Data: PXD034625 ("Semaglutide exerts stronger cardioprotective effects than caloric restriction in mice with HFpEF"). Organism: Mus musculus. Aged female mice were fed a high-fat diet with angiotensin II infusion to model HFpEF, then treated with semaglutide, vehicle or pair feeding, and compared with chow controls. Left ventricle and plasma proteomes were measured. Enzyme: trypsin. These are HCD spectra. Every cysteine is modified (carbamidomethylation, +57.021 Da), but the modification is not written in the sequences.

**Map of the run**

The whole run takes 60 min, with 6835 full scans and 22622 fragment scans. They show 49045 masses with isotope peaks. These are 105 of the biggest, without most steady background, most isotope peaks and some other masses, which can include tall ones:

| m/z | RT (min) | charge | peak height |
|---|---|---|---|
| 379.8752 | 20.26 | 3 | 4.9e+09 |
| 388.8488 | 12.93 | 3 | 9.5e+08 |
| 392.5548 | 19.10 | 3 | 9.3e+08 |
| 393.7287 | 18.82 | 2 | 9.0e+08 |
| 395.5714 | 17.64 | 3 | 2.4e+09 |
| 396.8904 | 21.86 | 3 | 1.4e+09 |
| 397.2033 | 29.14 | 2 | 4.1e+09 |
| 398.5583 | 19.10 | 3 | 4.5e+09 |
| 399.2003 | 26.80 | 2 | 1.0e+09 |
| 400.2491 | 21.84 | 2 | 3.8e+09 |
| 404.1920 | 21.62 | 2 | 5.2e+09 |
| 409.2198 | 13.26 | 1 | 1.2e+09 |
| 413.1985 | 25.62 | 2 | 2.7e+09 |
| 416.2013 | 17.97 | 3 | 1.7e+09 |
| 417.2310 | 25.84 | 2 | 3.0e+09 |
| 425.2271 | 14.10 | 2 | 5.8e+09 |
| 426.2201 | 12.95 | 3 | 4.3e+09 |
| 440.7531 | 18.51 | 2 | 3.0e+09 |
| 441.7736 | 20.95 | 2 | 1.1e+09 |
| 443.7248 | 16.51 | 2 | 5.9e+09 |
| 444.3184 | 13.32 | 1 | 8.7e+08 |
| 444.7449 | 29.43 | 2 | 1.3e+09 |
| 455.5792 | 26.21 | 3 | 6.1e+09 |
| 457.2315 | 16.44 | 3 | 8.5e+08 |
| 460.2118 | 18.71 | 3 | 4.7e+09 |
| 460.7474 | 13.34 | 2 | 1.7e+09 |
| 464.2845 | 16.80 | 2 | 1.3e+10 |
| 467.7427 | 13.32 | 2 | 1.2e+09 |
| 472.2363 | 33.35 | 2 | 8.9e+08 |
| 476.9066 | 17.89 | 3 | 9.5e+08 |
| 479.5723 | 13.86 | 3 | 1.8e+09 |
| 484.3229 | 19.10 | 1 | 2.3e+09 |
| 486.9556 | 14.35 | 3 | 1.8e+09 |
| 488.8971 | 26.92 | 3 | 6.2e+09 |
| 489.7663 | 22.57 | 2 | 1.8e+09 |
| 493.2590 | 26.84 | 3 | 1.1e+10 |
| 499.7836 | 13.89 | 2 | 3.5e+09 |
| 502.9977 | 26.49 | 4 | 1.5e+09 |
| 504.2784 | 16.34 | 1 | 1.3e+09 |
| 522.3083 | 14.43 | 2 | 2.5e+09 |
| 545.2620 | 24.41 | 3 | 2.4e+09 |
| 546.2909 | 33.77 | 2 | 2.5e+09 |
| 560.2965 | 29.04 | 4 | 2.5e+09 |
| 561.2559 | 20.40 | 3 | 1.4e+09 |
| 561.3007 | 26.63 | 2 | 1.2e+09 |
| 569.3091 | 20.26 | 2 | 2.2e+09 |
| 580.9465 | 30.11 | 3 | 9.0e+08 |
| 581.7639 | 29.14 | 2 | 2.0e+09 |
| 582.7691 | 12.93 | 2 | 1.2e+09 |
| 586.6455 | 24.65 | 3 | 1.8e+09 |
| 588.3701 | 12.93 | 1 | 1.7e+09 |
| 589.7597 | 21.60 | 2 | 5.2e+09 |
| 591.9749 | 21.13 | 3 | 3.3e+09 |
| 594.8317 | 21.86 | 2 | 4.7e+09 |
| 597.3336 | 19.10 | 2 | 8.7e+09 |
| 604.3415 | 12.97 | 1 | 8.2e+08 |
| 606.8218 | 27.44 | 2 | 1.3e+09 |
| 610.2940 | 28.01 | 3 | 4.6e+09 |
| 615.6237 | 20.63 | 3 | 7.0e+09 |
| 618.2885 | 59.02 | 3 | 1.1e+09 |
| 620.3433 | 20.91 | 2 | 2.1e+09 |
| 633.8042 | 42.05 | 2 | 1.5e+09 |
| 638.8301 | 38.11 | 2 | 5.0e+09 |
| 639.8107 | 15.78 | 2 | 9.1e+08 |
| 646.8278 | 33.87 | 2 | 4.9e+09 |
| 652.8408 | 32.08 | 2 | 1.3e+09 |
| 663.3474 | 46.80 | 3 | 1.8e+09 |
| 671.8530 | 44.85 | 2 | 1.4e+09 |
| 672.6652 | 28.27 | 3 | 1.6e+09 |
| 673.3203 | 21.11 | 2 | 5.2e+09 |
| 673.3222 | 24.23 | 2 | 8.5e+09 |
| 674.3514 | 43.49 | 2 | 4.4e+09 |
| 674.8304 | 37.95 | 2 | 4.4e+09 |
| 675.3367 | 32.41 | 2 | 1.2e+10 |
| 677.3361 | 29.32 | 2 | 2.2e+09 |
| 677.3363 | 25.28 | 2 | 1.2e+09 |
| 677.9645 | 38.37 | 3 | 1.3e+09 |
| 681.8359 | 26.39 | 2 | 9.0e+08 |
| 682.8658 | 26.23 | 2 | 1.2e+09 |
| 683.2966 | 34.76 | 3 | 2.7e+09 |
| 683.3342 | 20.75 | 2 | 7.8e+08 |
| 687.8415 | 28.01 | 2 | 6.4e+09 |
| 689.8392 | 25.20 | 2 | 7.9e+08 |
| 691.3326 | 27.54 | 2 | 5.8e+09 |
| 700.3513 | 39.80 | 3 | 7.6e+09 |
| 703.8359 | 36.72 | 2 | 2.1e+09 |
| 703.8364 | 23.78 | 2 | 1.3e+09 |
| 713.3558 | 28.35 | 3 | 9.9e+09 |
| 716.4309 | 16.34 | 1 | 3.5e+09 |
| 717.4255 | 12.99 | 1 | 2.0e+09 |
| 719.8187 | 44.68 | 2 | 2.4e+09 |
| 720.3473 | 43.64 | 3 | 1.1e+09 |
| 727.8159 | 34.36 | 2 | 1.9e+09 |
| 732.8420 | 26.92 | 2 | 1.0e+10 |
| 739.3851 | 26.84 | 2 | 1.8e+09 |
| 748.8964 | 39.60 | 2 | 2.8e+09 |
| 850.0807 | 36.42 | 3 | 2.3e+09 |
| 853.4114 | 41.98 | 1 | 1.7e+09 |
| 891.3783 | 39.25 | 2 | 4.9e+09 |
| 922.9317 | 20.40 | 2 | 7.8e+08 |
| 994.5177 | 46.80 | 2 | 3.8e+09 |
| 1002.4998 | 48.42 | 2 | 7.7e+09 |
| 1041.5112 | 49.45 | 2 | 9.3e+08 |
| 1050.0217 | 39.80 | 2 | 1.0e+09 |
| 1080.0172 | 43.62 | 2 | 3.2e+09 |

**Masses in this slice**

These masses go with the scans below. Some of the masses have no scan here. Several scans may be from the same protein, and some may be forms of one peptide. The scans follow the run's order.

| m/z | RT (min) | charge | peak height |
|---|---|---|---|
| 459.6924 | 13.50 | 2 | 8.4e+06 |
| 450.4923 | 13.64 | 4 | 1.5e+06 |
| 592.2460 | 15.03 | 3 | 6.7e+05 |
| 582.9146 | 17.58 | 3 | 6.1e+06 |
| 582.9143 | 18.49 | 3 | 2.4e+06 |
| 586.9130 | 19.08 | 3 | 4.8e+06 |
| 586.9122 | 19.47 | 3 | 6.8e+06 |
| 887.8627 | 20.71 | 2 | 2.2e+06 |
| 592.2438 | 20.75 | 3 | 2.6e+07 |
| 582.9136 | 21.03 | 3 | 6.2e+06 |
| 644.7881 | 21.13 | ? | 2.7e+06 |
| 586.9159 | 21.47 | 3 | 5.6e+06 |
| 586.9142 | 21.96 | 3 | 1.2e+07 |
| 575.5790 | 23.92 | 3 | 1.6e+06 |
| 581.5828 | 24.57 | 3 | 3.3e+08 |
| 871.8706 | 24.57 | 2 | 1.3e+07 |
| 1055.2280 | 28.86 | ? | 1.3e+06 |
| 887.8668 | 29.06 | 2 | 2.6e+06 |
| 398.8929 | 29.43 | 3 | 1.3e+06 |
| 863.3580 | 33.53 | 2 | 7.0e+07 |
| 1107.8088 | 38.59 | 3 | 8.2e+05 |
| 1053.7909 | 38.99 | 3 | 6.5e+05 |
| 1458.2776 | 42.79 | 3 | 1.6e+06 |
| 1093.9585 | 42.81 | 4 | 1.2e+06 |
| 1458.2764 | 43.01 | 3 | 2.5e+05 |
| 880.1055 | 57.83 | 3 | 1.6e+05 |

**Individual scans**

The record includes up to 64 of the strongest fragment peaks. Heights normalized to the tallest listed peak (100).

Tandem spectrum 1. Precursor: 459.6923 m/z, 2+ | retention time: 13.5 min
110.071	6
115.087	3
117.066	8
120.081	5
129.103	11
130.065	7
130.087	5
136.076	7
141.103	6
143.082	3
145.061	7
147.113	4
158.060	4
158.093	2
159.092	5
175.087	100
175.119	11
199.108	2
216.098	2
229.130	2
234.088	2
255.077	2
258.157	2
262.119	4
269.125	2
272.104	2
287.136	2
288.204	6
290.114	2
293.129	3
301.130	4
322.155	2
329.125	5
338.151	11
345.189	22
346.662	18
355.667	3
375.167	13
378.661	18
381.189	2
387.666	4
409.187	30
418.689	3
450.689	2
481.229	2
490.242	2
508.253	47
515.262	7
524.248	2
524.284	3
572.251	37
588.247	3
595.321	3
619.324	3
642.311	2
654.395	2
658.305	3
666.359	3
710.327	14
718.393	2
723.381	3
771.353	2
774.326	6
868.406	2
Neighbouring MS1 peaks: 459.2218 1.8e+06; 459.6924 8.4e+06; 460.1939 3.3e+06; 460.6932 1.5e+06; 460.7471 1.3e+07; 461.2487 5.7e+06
Identified fragments:
| m/z | ion |
|---|---|
| 117.066 | a2 |
| 136.076 | Y immonium |
| 145.061 | b2 |
| 158.093 | y1-NH3 |
| 159.092 | W immonium |
| 175.119 | y1 |
| 338.151 | y2 |
| 378.661 | y5-H2O^2 |
| 387.666 | y5^2 |
| 450.689 | p-H2O^2 |
| 588.247 | y4 |
| 774.326 | y5 |
Proposed peptide: GSWYSM(+31.99)R, 0.90
From: Fibrinogen beta chain (Fgb, Q8K0E8)

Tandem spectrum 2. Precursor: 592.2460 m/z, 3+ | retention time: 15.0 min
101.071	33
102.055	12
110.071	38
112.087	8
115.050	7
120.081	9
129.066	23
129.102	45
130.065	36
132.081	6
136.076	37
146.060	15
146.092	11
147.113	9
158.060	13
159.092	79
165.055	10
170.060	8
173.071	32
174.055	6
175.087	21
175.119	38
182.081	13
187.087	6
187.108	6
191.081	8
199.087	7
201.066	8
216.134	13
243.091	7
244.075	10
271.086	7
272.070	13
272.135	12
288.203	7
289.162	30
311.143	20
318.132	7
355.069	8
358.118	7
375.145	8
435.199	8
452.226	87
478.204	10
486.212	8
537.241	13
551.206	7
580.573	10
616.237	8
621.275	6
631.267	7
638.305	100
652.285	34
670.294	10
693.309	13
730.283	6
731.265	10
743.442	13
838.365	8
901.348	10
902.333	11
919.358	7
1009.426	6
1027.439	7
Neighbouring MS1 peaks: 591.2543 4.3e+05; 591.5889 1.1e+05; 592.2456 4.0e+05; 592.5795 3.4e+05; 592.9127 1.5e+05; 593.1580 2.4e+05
Identified fragments:
| m/z | ion |
|---|---|
| 101.071 | a1 |
| 102.055 | E immonium |
| 112.087 | R-NH3 immonium |
| 115.050 | int(GG) |
| 136.076 | Y immonium |
| 159.092 | W immonium |
| 175.119 | y1 |
| 216.134 | int(SK) |
| 271.086 | b2-H2O |
| 272.070 | b2-NH3 |
| 272.135 | y2-NH3 |
| 289.162 | y2 |
| 311.143 | y4-NH3^2 |
| 358.118 | b3-H2O |
| 435.199 | y3-NH3 |
| 452.226 | y3 |
| 486.212 | b4-H2O |
| 616.237 | b5-NH3 |
| 621.275 | y4-NH3 |
| 638.305 | y4 |
| 730.283 | b6-H2O |
| 731.265 | b6-NH3 |
| 901.348 | b9-H2O |
| 902.333 | b9-NH3 |
| 919.358 | b9 |
| 1027.439 | y8 |
Proposed peptide: QCSKEDGGGW(+31.99)WYNR, 0.40; alternatively other, 0.60
From: Fibrinogen beta chain (Fgb, Q8K0E8), if the peptide is right

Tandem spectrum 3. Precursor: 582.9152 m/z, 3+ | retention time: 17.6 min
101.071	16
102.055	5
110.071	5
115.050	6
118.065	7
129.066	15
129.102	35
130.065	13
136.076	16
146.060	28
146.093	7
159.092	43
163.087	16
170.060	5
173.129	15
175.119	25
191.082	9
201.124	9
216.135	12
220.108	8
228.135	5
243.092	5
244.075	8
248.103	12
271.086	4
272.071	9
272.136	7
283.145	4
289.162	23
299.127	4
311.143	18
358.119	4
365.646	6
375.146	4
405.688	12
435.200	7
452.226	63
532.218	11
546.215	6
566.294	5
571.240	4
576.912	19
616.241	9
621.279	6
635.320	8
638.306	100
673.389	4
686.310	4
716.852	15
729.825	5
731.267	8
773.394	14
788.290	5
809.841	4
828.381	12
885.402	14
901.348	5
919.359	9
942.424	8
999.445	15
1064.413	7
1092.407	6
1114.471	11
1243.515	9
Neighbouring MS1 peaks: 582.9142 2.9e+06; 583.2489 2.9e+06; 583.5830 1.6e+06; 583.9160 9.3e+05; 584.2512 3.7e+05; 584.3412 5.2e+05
Identified fragments:
| m/z | ion |
|---|---|
| 101.071 | a1 |
| 102.055 | E immonium |
| 115.050 | int(GG) |
| 136.076 | Y immonium |
| 159.092 | W immonium |
| 175.119 | y1 |
| 216.135 | int(SK) |
| 220.108 | int(GW(+3.99)-CO) |
| 248.103 | int(GW(+3.99)) |
| 271.086 | b2-H2O |
| 272.071 | b2-NH3 |
| 272.136 | y2-NH3 |
| 289.162 | y2 |
| 311.143 | y4-NH3^2 |
| 358.119 | b3-H2O |
| 365.646 | b6-H2O^2 |
| 435.200 | y3-NH3 |
| 452.226 | y3 |
| 546.215 | b10-H2O^2 |
| 576.912 | p-H2O^3 |
| 616.241 | b5-NH3 |
| 621.279 | y4-NH3 |
| 638.306 | y4 |
| 686.310 | y11^2 |
| 729.825 | y12^2 |
| 731.267 | b6-NH3 |
| 788.290 | b7-NH3 |
| 809.841 | y13^2 |
| 828.381 | y5 |
| 885.402 | y6 |
| 901.348 | b9-H2O |
| 919.359 | b9 |
| 942.424 | y7 |
| 999.445 | y8 |
| 1092.407 | b10-NH3 |
| 1114.471 | y9 |
| 1243.515 | y10 |
Proposed peptide: QCSKEDGGGW(+3.99)WYNR, 0.90
From: Fibrinogen beta chain (Fgb, Q8K0E8)

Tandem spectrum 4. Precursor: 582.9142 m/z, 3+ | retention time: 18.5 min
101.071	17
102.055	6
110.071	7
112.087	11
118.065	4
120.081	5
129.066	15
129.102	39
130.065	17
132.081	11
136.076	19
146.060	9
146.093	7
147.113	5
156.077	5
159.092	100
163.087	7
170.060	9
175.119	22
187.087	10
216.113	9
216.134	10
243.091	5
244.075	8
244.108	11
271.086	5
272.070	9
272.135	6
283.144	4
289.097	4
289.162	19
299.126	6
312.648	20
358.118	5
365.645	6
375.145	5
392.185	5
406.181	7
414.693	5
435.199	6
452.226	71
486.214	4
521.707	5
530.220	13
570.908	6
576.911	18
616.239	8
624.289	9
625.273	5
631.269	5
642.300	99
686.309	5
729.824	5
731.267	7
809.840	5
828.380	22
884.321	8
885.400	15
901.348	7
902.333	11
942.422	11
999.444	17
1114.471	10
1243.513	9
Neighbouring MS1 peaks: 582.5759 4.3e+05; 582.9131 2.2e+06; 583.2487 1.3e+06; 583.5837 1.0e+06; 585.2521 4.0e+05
The same precursor as scan 3. A modification may sit on another residue here, which would move the fragments between the two sites. The peaks in common include that scan's y6, y7, y8, y9, y10, y11^2, y12^2 and y13^2.
Identified fragments:
| m/z | ion |
|---|---|
| 101.071 | a1 |
| 102.055 | E immonium |
| 112.087 | R-NH3 immonium |
| 136.076 | Y immonium |
| 159.092 | W immonium |
| 175.119 | y1 |
| 216.113 | int(GW-CO) |
| 216.134 | int(SK) |
| 244.108 | int(GW) |
| 271.086 | b2-H2O |
| 272.070 | b2-NH3 |
| 272.135 | y2-NH3 |
| 289.097 | b2 |
| 289.162 | y2 |
| 358.118 | b3-H2O |
| 365.645 | b6-H2O^2 |
| 406.181 | y5-NH3^2 |
| 414.693 | y5^2 |
| 435.199 | y3-NH3 |
| 452.226 | y3 |
| 486.214 | b4-H2O |
| 576.911 | p-H2O^3 |
| 616.239 | b5-NH3 |
| 624.289 | y4-H2O |
| 625.273 | y4-NH3 |
| 642.300 | y4 |
| 686.309 | y11^2 |
| 729.824 | y12^2 |
| 731.267 | b6-NH3 |
| 809.840 | y13^2 |
| 828.380 | y5 |
| 885.400 | y6 |
| 901.348 | b9-H2O |
| 902.333 | b9-NH3 |
| 942.422 | y7 |
| 999.444 | y8 |
| 1114.471 | y9 |
| 1243.513 | y10 |
Proposed peptide: QCSKEDGGGWW(+3.99)YNR, 0.90
From: Fibrinogen beta chain (Fgb, Q8K0E8)

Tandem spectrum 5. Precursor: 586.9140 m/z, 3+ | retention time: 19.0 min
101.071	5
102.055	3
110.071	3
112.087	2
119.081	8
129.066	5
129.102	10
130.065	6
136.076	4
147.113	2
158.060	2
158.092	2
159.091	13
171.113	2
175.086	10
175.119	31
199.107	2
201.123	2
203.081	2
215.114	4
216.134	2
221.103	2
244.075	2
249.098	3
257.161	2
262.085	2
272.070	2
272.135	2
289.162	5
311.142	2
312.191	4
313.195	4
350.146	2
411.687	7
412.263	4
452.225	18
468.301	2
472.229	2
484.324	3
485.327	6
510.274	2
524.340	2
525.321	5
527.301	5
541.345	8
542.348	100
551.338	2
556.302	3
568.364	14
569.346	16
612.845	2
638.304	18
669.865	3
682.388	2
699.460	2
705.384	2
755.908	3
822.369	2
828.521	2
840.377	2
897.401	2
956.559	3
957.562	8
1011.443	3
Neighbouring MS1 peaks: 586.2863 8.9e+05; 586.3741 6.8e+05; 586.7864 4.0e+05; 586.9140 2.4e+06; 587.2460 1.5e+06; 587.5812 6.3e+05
Compared with scan 3, the neutral mass is about 12.00 Da heavier. Shared peaks include that scan's y1, y2, y3 and y4. Shifted by that mass: that scan's y5 to 840.377, y6 to 897.401, y8 to 1011.443.
Identified fragments:
| m/z | ion |
|---|---|
| 101.071 | a1 |
| 102.055 | E immonium |
| 112.087 | R-NH3 immonium |
| 136.076 | Y immonium |
| 158.092 | y1-NH3 |
| 159.091 | W immonium |
| 175.119 | y1 |
| 272.070 | b2-NH3 |
| 272.135 | y2-NH3 |
| 289.162 | y2 |
| 311.142 | y4-NH3^2 |
| 452.225 | y3 |
| 638.304 | y4 |
| 840.377 | y5 |
| 897.401 | y6 |
| 1011.443 | y8 |
Proposed peptide: QCSKEDGGGW(+15.99)WYNR, 0.75; alternatively other, 0.25
From: Fibrinogen beta chain (Fgb, Q8K0E8), if the peptide is right

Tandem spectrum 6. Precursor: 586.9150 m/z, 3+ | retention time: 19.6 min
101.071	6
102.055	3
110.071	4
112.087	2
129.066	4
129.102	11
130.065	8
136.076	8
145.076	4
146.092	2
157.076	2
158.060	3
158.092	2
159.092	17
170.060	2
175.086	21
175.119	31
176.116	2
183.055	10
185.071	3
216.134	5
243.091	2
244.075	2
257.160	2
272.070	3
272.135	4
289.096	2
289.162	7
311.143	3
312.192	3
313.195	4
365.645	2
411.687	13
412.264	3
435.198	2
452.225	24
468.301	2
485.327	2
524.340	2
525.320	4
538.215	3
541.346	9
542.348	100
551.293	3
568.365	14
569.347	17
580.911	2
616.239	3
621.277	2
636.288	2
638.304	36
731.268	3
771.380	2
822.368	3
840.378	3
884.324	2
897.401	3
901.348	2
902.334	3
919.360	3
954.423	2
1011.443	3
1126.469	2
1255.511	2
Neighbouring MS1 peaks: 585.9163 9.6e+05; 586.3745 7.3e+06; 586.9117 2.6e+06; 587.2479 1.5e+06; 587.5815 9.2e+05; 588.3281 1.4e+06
Relative to scan 3, the neutral mass is about 12.00 Da heavier. The peaks in common include scan 3's b9, y1, y2, y3 and y4. Shifted by that mass: that scan's y5 to 840.378, y6 to 897.401, y7 to 954.423, y8 to 1011.443, y9 to 1126.469.
Identified fragments:
| m/z | ion |
|---|---|
| 101.071 | a1 |
| 102.055 | E immonium |
| 112.087 | R-NH3 immonium |
| 136.076 | Y immonium |
| 158.092 | y1-NH3 |
| 159.092 | W immonium |
| 175.119 | y1 |
| 272.070 | b2-NH3 |
| 272.135 | y2-NH3 |
| 289.096 | b2 |
| 289.162 | y2 |
| 311.143 | y4-NH3^2 |
| 365.645 | b6-H2O^2 |
| 435.198 | y3-NH3 |
| 452.225 | y3 |
| 580.911 | p-H2O^3 |
| 616.239 | b5-NH3 |
| 621.277 | y4-NH3 |
| 638.304 | y4 |
| 731.268 | b6-NH3 |
| 840.378 | y5 |
| 897.401 | y6 |
| 901.348 | b9-H2O |
| 902.334 | b9-NH3 |
| 919.360 | b9 |
| 954.423 | y7 |
| 1011.443 | y8 |
| 1126.469 | y9 |
| 1255.511 | y10 |
Proposed peptide: QCSKEDGGGW(+15.99)WYNR, 0.75; alternatively other, 0.25
From: Fibrinogen beta chain (Fgb, Q8K0E8), if the peptide is right

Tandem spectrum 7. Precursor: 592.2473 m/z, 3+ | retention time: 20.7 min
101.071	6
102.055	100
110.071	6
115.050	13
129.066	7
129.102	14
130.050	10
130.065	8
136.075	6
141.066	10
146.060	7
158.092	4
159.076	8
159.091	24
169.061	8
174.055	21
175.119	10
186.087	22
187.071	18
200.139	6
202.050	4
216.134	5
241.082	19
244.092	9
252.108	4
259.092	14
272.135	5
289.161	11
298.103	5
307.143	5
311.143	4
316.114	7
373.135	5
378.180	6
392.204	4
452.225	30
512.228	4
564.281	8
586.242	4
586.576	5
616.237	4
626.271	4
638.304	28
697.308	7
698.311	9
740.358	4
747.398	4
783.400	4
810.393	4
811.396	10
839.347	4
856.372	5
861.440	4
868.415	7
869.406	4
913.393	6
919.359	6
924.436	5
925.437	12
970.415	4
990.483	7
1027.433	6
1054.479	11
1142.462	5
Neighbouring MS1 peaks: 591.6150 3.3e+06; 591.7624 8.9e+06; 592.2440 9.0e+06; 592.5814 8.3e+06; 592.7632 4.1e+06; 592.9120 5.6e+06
Compared with scan 3, this peptide measures about 28.00 Da heavier. Recurring here: scan 3's b9, y1, y2, y3 and y4. Moved by the same mass: that scan's y5 to 856.372, y6 to 913.393, y7 to 970.415, y8 to 1027.433, y9 to 1142.462.
Identified fragments:
| m/z | ion |
|---|---|
| 101.071 | a1 |
| 102.055 | E immonium |
| 136.075 | Y immonium |
| 158.092 | y1-NH3 |
| 159.091 | W immonium |
| 175.119 | y1 |
| 272.135 | y2-NH3 |
| 289.161 | y2 |
| 311.143 | y4-NH3^2 |
| 452.225 | y3 |
| 586.242 | p-H2O^3 |
| 586.576 | p-H2O^3 isotope |
| 616.237 | b5-NH3 |
| 638.304 | y4 |
| 839.347 | y5-NH3 |
| 856.372 | y5 |
| 913.393 | y6 |
| 919.359 | b9 |
| 970.415 | y7 |
| 1027.433 | y8 |
| 1142.462 | y9 |
Proposed peptide: QCSKEDGGGW(+31.99)WYNR, 0.90
From: Fibrinogen beta chain (Fgb, Q8K0E8)

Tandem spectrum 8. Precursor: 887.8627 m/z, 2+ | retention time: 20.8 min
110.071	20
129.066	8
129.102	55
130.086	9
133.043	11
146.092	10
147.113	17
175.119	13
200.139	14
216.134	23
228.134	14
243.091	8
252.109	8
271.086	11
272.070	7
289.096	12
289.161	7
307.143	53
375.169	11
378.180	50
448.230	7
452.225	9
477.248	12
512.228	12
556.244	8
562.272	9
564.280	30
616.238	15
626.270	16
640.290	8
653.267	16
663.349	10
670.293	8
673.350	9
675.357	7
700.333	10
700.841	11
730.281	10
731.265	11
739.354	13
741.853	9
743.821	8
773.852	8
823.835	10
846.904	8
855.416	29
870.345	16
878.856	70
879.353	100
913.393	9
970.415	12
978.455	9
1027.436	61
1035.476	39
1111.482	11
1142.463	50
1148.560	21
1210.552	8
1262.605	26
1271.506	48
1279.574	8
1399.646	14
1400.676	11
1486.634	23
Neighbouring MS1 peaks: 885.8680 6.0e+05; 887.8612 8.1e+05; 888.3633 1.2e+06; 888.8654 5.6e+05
The same neutral mass as scan 7, at another charge and at about the same time. A modification may sit on another residue here, which would move the fragments between the two sites. Recurring here: scan 7's y1, y2, y3, y6, y7, y8 and y9.
Identified fragments:
| m/z | ion |
|---|---|
| 133.043 | C(cam) immonium |
| 175.119 | y1 |
| 216.134 | int(SK) |
| 271.086 | b2-H2O |
| 272.070 | b2-NH3 |
| 289.096 | b2 |
| 289.161 | y2 |
| 452.225 | y3 |
| 616.238 | b5-NH3 |
| 653.267 | y4-NH3 |
| 670.293 | y4 |
| 730.281 | b6-H2O |
| 731.265 | b6-NH3 |
| 743.821 | y12^2 |
| 823.835 | y13^2 |
| 878.856 | p-H2O^2 |
| 879.353 | p-NH3^2 |
| 913.393 | y6 |
| 970.415 | y7 |
| 1027.436 | y8 |
| 1142.463 | y9 |
| 1271.506 | y10 |
| 1486.634 | y12 |
Proposed peptide: QCSKEDGGGWW(+31.99)YNR, 0.90
From: Fibrinogen beta chain (Fgb, Q8K0E8)

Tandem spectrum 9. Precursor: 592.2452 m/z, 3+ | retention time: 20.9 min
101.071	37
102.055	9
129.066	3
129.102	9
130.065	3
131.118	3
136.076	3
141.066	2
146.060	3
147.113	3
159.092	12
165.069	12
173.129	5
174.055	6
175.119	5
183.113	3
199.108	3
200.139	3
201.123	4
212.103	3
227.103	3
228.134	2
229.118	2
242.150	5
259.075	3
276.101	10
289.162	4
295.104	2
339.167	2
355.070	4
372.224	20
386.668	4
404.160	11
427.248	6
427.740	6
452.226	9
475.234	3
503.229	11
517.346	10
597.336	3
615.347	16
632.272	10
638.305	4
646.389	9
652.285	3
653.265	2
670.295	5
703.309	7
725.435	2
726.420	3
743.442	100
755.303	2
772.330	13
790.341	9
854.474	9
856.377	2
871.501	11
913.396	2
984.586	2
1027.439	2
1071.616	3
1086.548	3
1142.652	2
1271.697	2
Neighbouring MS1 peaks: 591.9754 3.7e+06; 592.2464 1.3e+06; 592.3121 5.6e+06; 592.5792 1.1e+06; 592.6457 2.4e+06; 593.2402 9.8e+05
Same neutral mass as scan 8, in a different charge state and at about the same time. Shared peaks include scan 8's y1, y2, y3, y4, y6 and y8.
Identified fragments:
| m/z | ion |
|---|---|
| 101.071 | a1 |
| 102.055 | E immonium |
| 136.076 | Y immonium |
| 159.092 | W immonium |
| 175.119 | y1 |
| 289.162 | y2 |
| 452.226 | y3 |
| 652.285 | y4-H2O |
| 653.265 | y4-NH3 |
| 670.295 | y4 |
| 856.377 | y5 |
| 913.396 | y6 |
| 1027.439 | y8 |
Proposed peptide: QCSKEDGGGWW(+31.99)YNR, 0.75; alternatively other, 0.25
From: Fibrinogen beta chain (Fgb, Q8K0E8), if the peptide is right

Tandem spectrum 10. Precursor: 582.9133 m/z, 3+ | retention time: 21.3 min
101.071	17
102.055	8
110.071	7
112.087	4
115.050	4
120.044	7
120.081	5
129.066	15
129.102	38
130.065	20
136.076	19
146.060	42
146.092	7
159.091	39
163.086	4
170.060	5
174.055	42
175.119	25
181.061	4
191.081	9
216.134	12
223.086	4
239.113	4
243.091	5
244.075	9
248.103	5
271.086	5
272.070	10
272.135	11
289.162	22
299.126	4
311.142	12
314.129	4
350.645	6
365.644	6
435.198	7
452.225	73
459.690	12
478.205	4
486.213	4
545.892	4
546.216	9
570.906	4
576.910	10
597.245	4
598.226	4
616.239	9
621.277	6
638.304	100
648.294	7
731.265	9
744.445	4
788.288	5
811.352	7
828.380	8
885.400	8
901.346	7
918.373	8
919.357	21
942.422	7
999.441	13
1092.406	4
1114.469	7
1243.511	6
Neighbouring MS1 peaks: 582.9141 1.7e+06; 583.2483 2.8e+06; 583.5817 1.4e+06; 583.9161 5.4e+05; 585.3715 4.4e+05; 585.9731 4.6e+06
Same precursor as scan 4, but 3 min later. A modification may sit on another residue here, which would move the fragments between the two sites. The peaks in common include scan 4's y2, y3, y5, y6, y7, y8, y9 and y10.
Identified fragments:
| m/z | ion |
|---|---|
| 101.071 | a1 |
| 102.055 | E immonium |
| 112.087 | R-NH3 immonium |
| 115.050 | int(GG) |
| 136.076 | Y immonium |
| 159.091 | W immonium |
| 175.119 | y1 |
| 216.134 | int(SK) |
| 248.103 | int(GW(+3.99)) |
| 271.086 | b2-H2O |
| 272.070 | b2-NH3 |
| 272.135 | y2-NH3 |
| 289.162 | y2 |
| 311.142 | y4-NH3^2 |
| 365.644 | b6-H2O^2 |
| 435.198 | y3-NH3 |
| 452.225 | y3 |
| 486.213 | b4-H2O |
| 546.216 | b10-H2O^2 |
| 576.910 | p-H2O^3 |
| 597.245 | int(GW(+3.99)WY) |
| 616.239 | b5-NH3 |
| 621.277 | y4-NH3 |
| 638.304 | y4 |
| 731.265 | b6-NH3 |
| 788.288 | b7-NH3 |
| 811.352 | y5-NH3 |
| 828.380 | y5 |
| 885.400 | y6 |
| 901.346 | b9-H2O |
| 919.357 | b9 |
| 942.422 | y7 |
| 999.441 | y8 |
| 1092.406 | b10-NH3 |
| 1114.469 | y9 |
| 1243.511 | y10 |
Proposed peptide: QCSKEDGGGW(+3.99)WYNR, 0.90
From: Fibrinogen beta chain (Fgb, Q8K0E8)

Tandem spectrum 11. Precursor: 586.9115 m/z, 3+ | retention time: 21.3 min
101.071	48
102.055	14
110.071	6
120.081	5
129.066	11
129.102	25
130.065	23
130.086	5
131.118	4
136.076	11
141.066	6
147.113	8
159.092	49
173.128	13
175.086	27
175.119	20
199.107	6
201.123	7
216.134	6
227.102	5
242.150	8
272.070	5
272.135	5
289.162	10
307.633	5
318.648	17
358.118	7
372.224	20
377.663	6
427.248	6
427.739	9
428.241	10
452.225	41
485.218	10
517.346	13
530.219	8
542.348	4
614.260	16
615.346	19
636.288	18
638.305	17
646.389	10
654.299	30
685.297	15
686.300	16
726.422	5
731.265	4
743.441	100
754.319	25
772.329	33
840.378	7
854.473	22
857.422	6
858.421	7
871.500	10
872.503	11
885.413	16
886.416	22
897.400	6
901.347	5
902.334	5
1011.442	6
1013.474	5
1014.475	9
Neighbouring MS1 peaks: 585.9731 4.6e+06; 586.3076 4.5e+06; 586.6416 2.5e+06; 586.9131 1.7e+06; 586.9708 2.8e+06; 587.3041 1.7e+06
Identified fragments:
| m/z | ion |
|---|---|
| 101.071 | a1 |
| 102.055 | E immonium |
| 136.076 | Y immonium |
| 159.092 | W immonium |
| 175.119 | y1 |
| 272.070 | b2-NH3 |
| 272.135 | y2-NH3 |
| 289.162 | y2 |
| 358.118 | b3-H2O |
| 452.225 | y3 |
| 636.288 | y4-H2O |
| 654.299 | y4 |
| 731.265 | b6-NH3 |
| 840.378 | y5 |
| 897.400 | y6 |
| 901.347 | b9-H2O |
| 902.334 | b9-NH3 |
| 1011.442 | y8 |
Proposed peptide: QCSKEDGGGWW(+15.99)YNR, 0.25; alternatively QCSKEDGGGW(+15.99)WYNR, 0.15; alternatively other, 0.60
From: Fibrinogen beta chain (Fgb, Q8K0E8), if the peptide is right

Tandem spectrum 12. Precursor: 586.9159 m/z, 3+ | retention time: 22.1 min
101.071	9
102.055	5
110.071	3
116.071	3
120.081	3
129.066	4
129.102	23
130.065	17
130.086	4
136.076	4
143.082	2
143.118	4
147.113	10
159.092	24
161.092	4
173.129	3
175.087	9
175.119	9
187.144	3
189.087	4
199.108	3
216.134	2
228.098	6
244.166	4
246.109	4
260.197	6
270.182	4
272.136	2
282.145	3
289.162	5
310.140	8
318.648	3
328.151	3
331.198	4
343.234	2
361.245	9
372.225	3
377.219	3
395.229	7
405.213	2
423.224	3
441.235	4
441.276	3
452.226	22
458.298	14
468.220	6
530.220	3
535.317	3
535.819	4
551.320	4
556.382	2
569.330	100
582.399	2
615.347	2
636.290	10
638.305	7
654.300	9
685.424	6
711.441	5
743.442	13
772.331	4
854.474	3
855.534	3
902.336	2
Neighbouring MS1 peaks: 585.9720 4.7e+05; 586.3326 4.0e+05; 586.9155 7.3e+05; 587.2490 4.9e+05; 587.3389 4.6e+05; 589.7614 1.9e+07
Identified fragments:
| m/z | ion |
|---|---|
| 101.071 | a1 |
| 102.055 | E immonium |
| 136.076 | Y immonium |
| 159.092 | W immonium |
| 175.119 | y1 |
| 272.136 | y2-NH3 |
| 289.162 | y2 |
| 452.226 | y3 |
| 636.290 | y4-H2O |
| 654.300 | y4 |
| 902.336 | b9-NH3 |
Proposed peptide: QCSKEDGGGWW(+15.99)YNR, 0.25; alternatively QCSKEDGGGW(+15.99)WYNR, 0.10; alternatively other, 0.65
From: Fibrinogen beta chain (Fgb, Q8K0E8), if the peptide is right

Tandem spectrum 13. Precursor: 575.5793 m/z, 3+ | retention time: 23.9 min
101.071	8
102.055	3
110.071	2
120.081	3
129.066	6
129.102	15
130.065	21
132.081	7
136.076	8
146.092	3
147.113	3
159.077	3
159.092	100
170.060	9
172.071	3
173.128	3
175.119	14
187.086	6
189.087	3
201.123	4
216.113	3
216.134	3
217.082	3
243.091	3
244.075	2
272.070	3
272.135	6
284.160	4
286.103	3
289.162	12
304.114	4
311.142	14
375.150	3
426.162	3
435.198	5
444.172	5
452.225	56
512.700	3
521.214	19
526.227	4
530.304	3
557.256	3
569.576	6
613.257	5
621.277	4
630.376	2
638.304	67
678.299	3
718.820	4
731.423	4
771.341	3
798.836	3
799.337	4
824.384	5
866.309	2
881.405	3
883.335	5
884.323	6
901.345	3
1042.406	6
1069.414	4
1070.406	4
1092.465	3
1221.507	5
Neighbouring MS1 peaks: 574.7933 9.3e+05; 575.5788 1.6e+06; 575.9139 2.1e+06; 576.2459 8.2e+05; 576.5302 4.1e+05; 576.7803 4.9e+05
Against scan 10, this peptide measures about 22.00 Da lighter. Recurring here: scan 10's y1, y2, y3 and y4. Moved by the same mass: scan 10's y9 to 1092.465, y10 to 1221.507.
Identified fragments:
| m/z | ion |
|---|---|
| 101.071 | a1 |
| 102.055 | E immonium |
| 136.076 | Y immonium |
| 159.092 | W immonium |
| 172.071 | int(GGG) |
| 175.119 | y1 |
| 216.134 | int(SK) |
| 272.070 | b2-NH3 |
| 272.135 | y2-NH3 |
| 289.162 | y2 |
| 311.142 | y4-NH3^2 |
| 435.198 | y3-NH3 |
| 452.225 | y3 |
| 569.576 | p-H2O^3 |
| 621.277 | y4-NH3 |
| 638.304 | y4 |
| 718.820 | y12^2 |
| 798.836 | y13^2 |
| 799.337 | y13^2 isotope |
| 824.384 | y5 |
| 881.405 | y6 |
| 883.335 | b9-H2O |
| 884.323 | b9-NH3 |
| 901.345 | b9 |
| 1069.414 | b10-H2O |
| 1070.406 | b10-NH3 |
| 1092.465 | y9 |
| 1221.507 | y10 |
Proposed peptide: QCSKED(-18.01)GGGWWYNR, 0.75; alternatively QCSKE(-18.01)DGGGWWYNR, 0.05; alternatively other, 0.20
From: Fibrinogen beta chain (Fgb, Q8K0E8)

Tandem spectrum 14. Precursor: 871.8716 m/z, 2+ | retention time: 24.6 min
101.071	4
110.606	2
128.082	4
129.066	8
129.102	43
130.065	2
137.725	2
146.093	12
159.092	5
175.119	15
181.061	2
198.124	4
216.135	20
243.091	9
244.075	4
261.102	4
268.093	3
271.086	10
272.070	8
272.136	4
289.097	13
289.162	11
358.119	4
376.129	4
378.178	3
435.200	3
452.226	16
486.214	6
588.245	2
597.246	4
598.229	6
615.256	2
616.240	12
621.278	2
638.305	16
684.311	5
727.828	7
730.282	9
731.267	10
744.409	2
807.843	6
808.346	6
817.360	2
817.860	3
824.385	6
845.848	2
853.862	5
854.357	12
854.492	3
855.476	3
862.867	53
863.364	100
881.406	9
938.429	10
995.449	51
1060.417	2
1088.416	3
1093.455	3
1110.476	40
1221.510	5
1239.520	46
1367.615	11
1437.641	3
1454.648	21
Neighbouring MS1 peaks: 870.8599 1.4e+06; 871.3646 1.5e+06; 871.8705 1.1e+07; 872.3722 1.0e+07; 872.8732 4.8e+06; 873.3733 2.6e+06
Compared with scan 10, the neutral mass is about 3.99 Da lighter. The peaks in common include scan 10's y1, y2, y3 and y4. Moved by the same mass: that scan's y5 to 824.385, y6 to 881.406, y7 to 938.429, y8 to 995.449, y9 to 1110.476.
Identified fragments:
| m/z | ion |
|---|---|
| 101.071 | a1 |
| 159.092 | W immonium |
| 175.119 | y1 |
| 198.124 | int(SK-H2O) |
| 216.135 | int(SK) |
| 261.102 | a2 |
| 271.086 | b2-H2O |
| 272.070 | b2-NH3 |
| 272.136 | y2-NH3 |
| 289.097 | b2 |
| 289.162 | y2 |
| 358.119 | b3-H2O |
| 376.129 | b3 |
| 435.200 | y3-NH3 |
| 452.226 | y3 |
| 486.214 | b4-H2O |
| 615.256 | b5-H2O |
| 616.240 | b5-NH3 |
| 621.278 | y4-NH3 |
| 638.305 | y4 |
| 684.311 | y11^2 |
| 727.828 | y12^2 |
| 730.282 | b6-H2O |
| 731.267 | b6-NH3 |
| 807.843 | y13^2 |
| 808.346 | y13^2 isotope |
| 824.385 | y5 |
| 862.867 | p-H2O^2 |
| 863.364 | p-NH3^2 |
| 881.406 | y6 |
| 938.429 | y7 |
| 995.449 | y8 |
| 1088.416 | b10-NH3 |
| 1093.455 | y9-NH3 |
| 1110.476 | y9 |
| 1221.510 | y10-H2O |
| 1239.520 | y10 |
| 1367.615 | y11 |
| 1454.648 | y12 |
Proposed peptide: QCSKEDGGGWWYNR, 0.99
From: Fibrinogen beta chain (Fgb, Q8K0E8)

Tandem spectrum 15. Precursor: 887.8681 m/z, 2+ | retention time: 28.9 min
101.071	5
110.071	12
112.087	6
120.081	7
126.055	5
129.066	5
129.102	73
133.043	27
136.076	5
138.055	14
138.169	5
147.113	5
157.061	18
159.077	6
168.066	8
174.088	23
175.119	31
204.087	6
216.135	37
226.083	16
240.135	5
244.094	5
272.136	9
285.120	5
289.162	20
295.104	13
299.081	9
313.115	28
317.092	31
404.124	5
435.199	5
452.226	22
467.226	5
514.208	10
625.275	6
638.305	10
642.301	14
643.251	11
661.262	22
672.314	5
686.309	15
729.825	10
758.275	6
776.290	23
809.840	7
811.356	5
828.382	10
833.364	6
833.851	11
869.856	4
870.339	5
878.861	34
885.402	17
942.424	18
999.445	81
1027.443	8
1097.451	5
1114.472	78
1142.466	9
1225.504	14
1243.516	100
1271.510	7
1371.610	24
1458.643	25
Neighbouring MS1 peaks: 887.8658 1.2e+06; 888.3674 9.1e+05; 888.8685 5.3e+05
The same neutral mass as scan 7, at another charge, but 8 min later. Shared peaks include that scan's y1, y2, y3, y4, y8 and y9.
Identified fragments:
| m/z | ion |
|---|---|
| 101.071 | a1 |
| 112.087 | R-NH3 immonium |
| 133.043 | C(cam) immonium |
| 136.076 | Y immonium |
| 175.119 | y1 |
| 272.136 | y2-NH3 |
| 289.162 | y2 |
| 435.199 | y3-NH3 |
| 452.226 | y3 |
| 638.305 | y4 |
| 878.861 | p-H2O^2 |
| 1027.443 | y8 |
| 1142.466 | y9 |
| 1271.510 | y10 |
Proposed peptide: QCSKEDGGGW(+31.99)WYNR, 0.65; alternatively other, 0.35
From: Fibrinogen beta chain (Fgb, Q8K0E8), if the peptide is right

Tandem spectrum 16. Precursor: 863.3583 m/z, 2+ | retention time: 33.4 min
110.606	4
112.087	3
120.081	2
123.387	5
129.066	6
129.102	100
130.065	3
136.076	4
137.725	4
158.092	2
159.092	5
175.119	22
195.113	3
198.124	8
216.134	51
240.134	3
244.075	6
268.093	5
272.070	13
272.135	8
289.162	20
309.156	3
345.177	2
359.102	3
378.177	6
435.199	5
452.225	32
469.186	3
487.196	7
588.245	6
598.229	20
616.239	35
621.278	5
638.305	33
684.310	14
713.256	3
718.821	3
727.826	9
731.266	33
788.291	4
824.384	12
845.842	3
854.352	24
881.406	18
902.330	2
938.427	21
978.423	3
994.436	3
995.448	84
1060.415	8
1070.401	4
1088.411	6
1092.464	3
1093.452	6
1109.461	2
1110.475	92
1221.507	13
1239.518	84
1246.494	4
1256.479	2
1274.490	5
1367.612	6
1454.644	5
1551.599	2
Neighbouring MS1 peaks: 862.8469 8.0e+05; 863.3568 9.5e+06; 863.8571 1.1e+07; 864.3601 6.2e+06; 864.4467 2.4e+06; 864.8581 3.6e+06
Against scan 14, the neutral mass is about 17.03 Da lighter. Recurring here: scan 14's y7, y8, y9, y10, y11, y11^2, y12 and y12^2. Shifted by that mass: scan 14's b2 to 272.070, b3 to 359.102.
Identified fragments:
| m/z | ion |
|---|---|
| 112.087 | R-NH3 immonium |
| 136.076 | Y immonium |
| 158.092 | y1-NH3 |
| 159.092 | W immonium |
| 175.119 | y1 |
| 198.124 | int(SK-H2O) |
| 216.134 | int(SK) |
| 244.075 | a2 |
| 272.070 | b2 |
| 272.135 | y2-NH3 |
| 289.162 | y2 |
| 345.177 | int(SKE) |
| 359.102 | b3 |
| 435.199 | y3-NH3 |
| 452.225 | y3 |
| 469.186 | b4-H2O |
| 487.196 | b4 |
| 588.245 | a5 |
| 598.229 | b5-H2O |
| 616.239 | b5 |
| 621.278 | y4-NH3 |
| 638.305 | y4 |
| 684.310 | y11^2 |
| 713.256 | b6-H2O |
| 718.821 | y12-H2O^2 |
| 727.826 | y12^2 |
| 731.266 | b6 |
| 788.291 | b7 |
| 824.384 | y5 |
| 854.352 | p-H2O^2 |
| 881.406 | y6 |
| 902.330 | b9 |
| 938.427 | y7 |
| 978.423 | y8-NH3 |
| 995.448 | y8 |
| 1060.415 | a10 |
| 1070.401 | b10-H2O |
| 1088.411 | b10 |
| 1092.464 | y9-H2O |
| 1093.452 | y9-NH3 |
| 1110.475 | y9 |
| 1221.507 | y10-H2O |
| 1239.518 | y10 |
| 1246.494 | a11 |
| 1256.479 | b11-H2O |
| 1274.490 | b11 |
| 1367.612 | y11 |
| 1454.644 | y12 |
| 1551.599 | b13 |
Proposed peptide: (-17.03)-QCSKEDGGGWWYNR, 0.99
From: Fibrinogen beta chain (Fgb, Q8K0E8)

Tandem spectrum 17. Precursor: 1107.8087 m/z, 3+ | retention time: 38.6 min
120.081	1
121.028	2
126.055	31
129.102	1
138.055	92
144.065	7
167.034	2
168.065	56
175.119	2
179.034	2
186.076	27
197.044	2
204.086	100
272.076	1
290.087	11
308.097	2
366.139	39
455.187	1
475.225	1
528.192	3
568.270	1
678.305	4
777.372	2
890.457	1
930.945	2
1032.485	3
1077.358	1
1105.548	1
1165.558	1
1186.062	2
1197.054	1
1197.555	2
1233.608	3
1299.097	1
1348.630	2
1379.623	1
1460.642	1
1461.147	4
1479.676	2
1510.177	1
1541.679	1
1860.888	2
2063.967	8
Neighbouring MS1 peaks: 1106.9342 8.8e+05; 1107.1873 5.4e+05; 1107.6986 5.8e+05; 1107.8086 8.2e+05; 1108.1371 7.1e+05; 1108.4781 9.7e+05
Identified fragments: -
Proposed peptide: unidentified

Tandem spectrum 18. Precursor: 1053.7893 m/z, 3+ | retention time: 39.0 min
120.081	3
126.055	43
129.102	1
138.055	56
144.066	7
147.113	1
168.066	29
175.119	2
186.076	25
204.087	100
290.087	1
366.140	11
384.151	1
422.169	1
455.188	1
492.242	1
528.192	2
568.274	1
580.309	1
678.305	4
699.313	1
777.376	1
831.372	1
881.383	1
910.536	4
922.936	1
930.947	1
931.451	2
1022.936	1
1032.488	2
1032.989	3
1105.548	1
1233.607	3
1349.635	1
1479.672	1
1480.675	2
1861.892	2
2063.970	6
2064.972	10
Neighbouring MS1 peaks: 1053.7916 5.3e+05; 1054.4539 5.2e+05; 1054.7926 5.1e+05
Identified fragments: -
Proposed peptide: no reliable match

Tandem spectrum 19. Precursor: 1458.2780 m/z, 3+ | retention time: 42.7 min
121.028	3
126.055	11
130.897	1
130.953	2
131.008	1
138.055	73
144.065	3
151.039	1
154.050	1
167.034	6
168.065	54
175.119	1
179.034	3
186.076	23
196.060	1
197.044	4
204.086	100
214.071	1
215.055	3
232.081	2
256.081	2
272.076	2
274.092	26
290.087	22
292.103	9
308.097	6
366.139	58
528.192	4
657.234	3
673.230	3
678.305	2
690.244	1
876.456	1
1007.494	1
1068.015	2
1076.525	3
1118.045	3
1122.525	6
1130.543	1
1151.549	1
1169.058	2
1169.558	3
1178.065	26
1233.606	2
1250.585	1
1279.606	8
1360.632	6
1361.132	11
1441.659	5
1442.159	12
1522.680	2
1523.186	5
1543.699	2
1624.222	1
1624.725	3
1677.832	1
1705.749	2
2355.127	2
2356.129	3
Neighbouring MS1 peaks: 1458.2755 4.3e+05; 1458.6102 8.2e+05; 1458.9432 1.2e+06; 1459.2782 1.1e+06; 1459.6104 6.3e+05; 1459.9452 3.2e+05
Identified fragments:
| m/z | ion |
|---|---|
| 138.055 | ox HexNAc fragment |
| 144.065 | ox HexNAc fragment |
| 168.065 | ox HexNAc-2H2O |
| 175.119 | y1 |
| 186.076 | ox HexNAc-H2O |
| 204.086 | ox HexNAc |
| 274.092 | ox NeuAc-H2O |
| 290.087 | ox NeuGc-H2O |
| 292.103 | ox NeuAc |
| 308.097 | ox NeuGc |
| 366.139 | ox HexHexNAc |
| 528.192 | ox Hex2HexNAc |
| 657.234 | ox HexHexNAcNeuAc |
| 876.456 | b9 |
| 1007.494 | b10 |
| 1076.525 | Y0^2 |
| 1122.525 | b11 |
| 1178.065 | Y1^2 |
| 1250.585 | b13 |
| 1279.606 | Y2^2 |
| 1360.632 | Y3^2 |
| 1361.132 | Y3^2 isotope |
| 1441.659 | Y4^2 |
| 1442.159 | Y4^2 isotope |
| 1522.680 | Y5^2 |
| 1523.186 | Y5^2 isotope |
| 1677.832 | b17 |
| 2355.127 | Y1 |
| 2356.129 | Y1 isotope |
Proposed peptide: YKGTAGNALMDGASQLVGEN(+2220.77)R, 0.90
From: Fibrinogen beta chain (Fgb, Q8K0E8)

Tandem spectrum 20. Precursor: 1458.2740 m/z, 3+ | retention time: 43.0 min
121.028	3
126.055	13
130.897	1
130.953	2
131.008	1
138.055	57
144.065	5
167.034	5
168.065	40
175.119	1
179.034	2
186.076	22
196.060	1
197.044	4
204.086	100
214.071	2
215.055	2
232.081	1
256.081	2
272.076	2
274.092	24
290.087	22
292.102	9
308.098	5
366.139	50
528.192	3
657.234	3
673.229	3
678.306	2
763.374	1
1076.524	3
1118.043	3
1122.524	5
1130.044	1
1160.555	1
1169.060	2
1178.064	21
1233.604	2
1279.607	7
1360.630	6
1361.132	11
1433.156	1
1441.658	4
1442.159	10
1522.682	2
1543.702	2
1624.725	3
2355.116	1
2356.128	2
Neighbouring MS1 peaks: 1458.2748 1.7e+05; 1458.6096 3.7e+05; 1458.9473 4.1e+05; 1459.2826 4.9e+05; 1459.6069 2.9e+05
Identified fragments: -
Proposed peptide: no reliable match

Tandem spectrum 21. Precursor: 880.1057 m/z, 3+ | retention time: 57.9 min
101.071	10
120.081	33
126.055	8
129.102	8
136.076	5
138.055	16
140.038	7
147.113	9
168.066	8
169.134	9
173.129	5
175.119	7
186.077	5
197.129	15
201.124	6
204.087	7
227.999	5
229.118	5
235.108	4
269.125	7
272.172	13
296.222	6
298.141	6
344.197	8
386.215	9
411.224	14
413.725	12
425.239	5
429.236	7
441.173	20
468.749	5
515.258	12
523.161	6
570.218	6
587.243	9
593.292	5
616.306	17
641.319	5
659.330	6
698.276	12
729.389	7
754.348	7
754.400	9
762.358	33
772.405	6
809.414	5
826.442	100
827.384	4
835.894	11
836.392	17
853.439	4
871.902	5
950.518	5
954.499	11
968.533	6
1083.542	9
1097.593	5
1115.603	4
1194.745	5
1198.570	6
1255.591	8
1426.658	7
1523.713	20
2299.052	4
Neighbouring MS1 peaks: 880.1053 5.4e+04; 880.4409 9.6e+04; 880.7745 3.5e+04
Identified fragments:
| m/z | ion |
|---|---|
| 101.071 | Q immonium |
| 120.081 | F immonium |
| 169.134 | int(PV-CO) |
| 175.119 | y1 |
| 197.129 | int(PV) |
| 201.124 | a2 |
| 229.118 | b2 |
| 269.125 | int(PGN) |
| 272.172 | y2 |
| 344.197 | int(PVF) |
| 386.215 | y3 |
| 411.224 | b4-H2O |
| 413.725 | y7^2 |
| 429.236 | b4 |
| 441.173 | int(PGNGD) |
| 468.749 | y8-H2O^2 |
| 515.258 | y4 |
| 570.218 | int(PGNGDE) |
| 616.306 | y5 |
| 729.389 | y6 |
| 754.400 | b7-H2O |
| 762.358 | y14^2 |
| 772.405 | b7 |
| 809.414 | y7-NH3 |
| 826.442 | y7 |
| 827.384 | y15-NH3^2 |
| 835.894 | y15^2 |
| 836.392 | y15^2 isotope |
| 950.518 | b9-H2O |
| 954.499 | y8 |
| 968.533 | b9 |
| 1083.542 | y9 |
| 1097.593 | b10-H2O |
| 1115.603 | b10 |
| 1198.570 | y10 |
| 1255.591 | y11 |
| 1426.658 | y13 |
| 1523.713 | y14 |
Proposed peptide: LDLSLETPVFPGNGDEQPLTENPR, 0.99
From: Pro-opiomelanocortin (Pomc, P01193)

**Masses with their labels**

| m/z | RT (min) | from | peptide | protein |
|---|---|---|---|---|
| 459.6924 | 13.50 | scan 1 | GSWYSM(+31.99)R | Fgb |
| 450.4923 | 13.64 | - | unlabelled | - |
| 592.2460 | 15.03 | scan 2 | QCSKEDGGGW(+31.99)WYNR (only a guess) | Fgb, if the peptide is right |
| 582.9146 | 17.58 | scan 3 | QCSKEDGGGW(+3.99)WYNR | Fgb |
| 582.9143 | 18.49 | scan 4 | QCSKEDGGGWW(+3.99)YNR | Fgb |
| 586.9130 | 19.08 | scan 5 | QCSKEDGGGW(+15.99)WYNR (uncertain) | Fgb, if the peptide is right |
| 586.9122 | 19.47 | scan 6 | QCSKEDGGGW(+15.99)WYNR (uncertain) | Fgb, if the peptide is right |
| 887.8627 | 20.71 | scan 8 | QCSKEDGGGWW(+31.99)YNR | Fgb |
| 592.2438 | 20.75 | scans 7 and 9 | QCSKEDGGGW(+31.99)WYNR | Fgb |
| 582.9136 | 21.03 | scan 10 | QCSKEDGGGW(+3.99)WYNR | Fgb |
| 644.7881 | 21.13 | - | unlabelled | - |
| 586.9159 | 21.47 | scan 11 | QCSKEDGGGWW(+15.99)YNR (only a guess) | Fgb, if the peptide is right |
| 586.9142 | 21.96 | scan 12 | QCSKEDGGGWW(+15.99)YNR (only a guess) | Fgb, if the peptide is right |
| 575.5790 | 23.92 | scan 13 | QCSKED(-18.01)GGGWWYNR (site uncertain) | Fgb |
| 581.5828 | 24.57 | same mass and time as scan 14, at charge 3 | QCSKEDGGGWWYNR | Fgb |
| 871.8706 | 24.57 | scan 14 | QCSKEDGGGWWYNR | Fgb |
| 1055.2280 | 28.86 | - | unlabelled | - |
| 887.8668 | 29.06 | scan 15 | QCSKEDGGGW(+31.99)WYNR (uncertain) | Fgb, if the peptide is right |
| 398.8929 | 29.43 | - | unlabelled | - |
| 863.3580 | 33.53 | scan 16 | (-17.03)-QCSKEDGGGWWYNR | Fgb |
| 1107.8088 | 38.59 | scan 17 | unlabelled | - |
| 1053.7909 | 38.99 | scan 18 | unlabelled | - |
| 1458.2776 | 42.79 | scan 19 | YKGTAGNALMDGASQLVGEN(+2220.77)R | Fgb |
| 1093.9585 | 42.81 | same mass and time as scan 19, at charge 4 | YKGTAGNALMDGASQLVGEN(+2220.77)R | Fgb |
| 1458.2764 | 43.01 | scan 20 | unlabelled | - |
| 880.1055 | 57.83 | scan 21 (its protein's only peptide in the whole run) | LDLSLETPVFPGNGDEQPLTENPR | Pomc (rests on one peptide) |

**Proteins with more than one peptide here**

- Scans 1, 3, 4, 7, 8, 10, 13, 14, 16 and 19: 3 peptides of Fibrinogen beta chain (Fgb, Q8K0E8). These scans cover residues 365-385, 413-426 and 462-468 of its 481 residues. Scans 2, 5, 6, 9, 11, 12 and 15 may belong here too.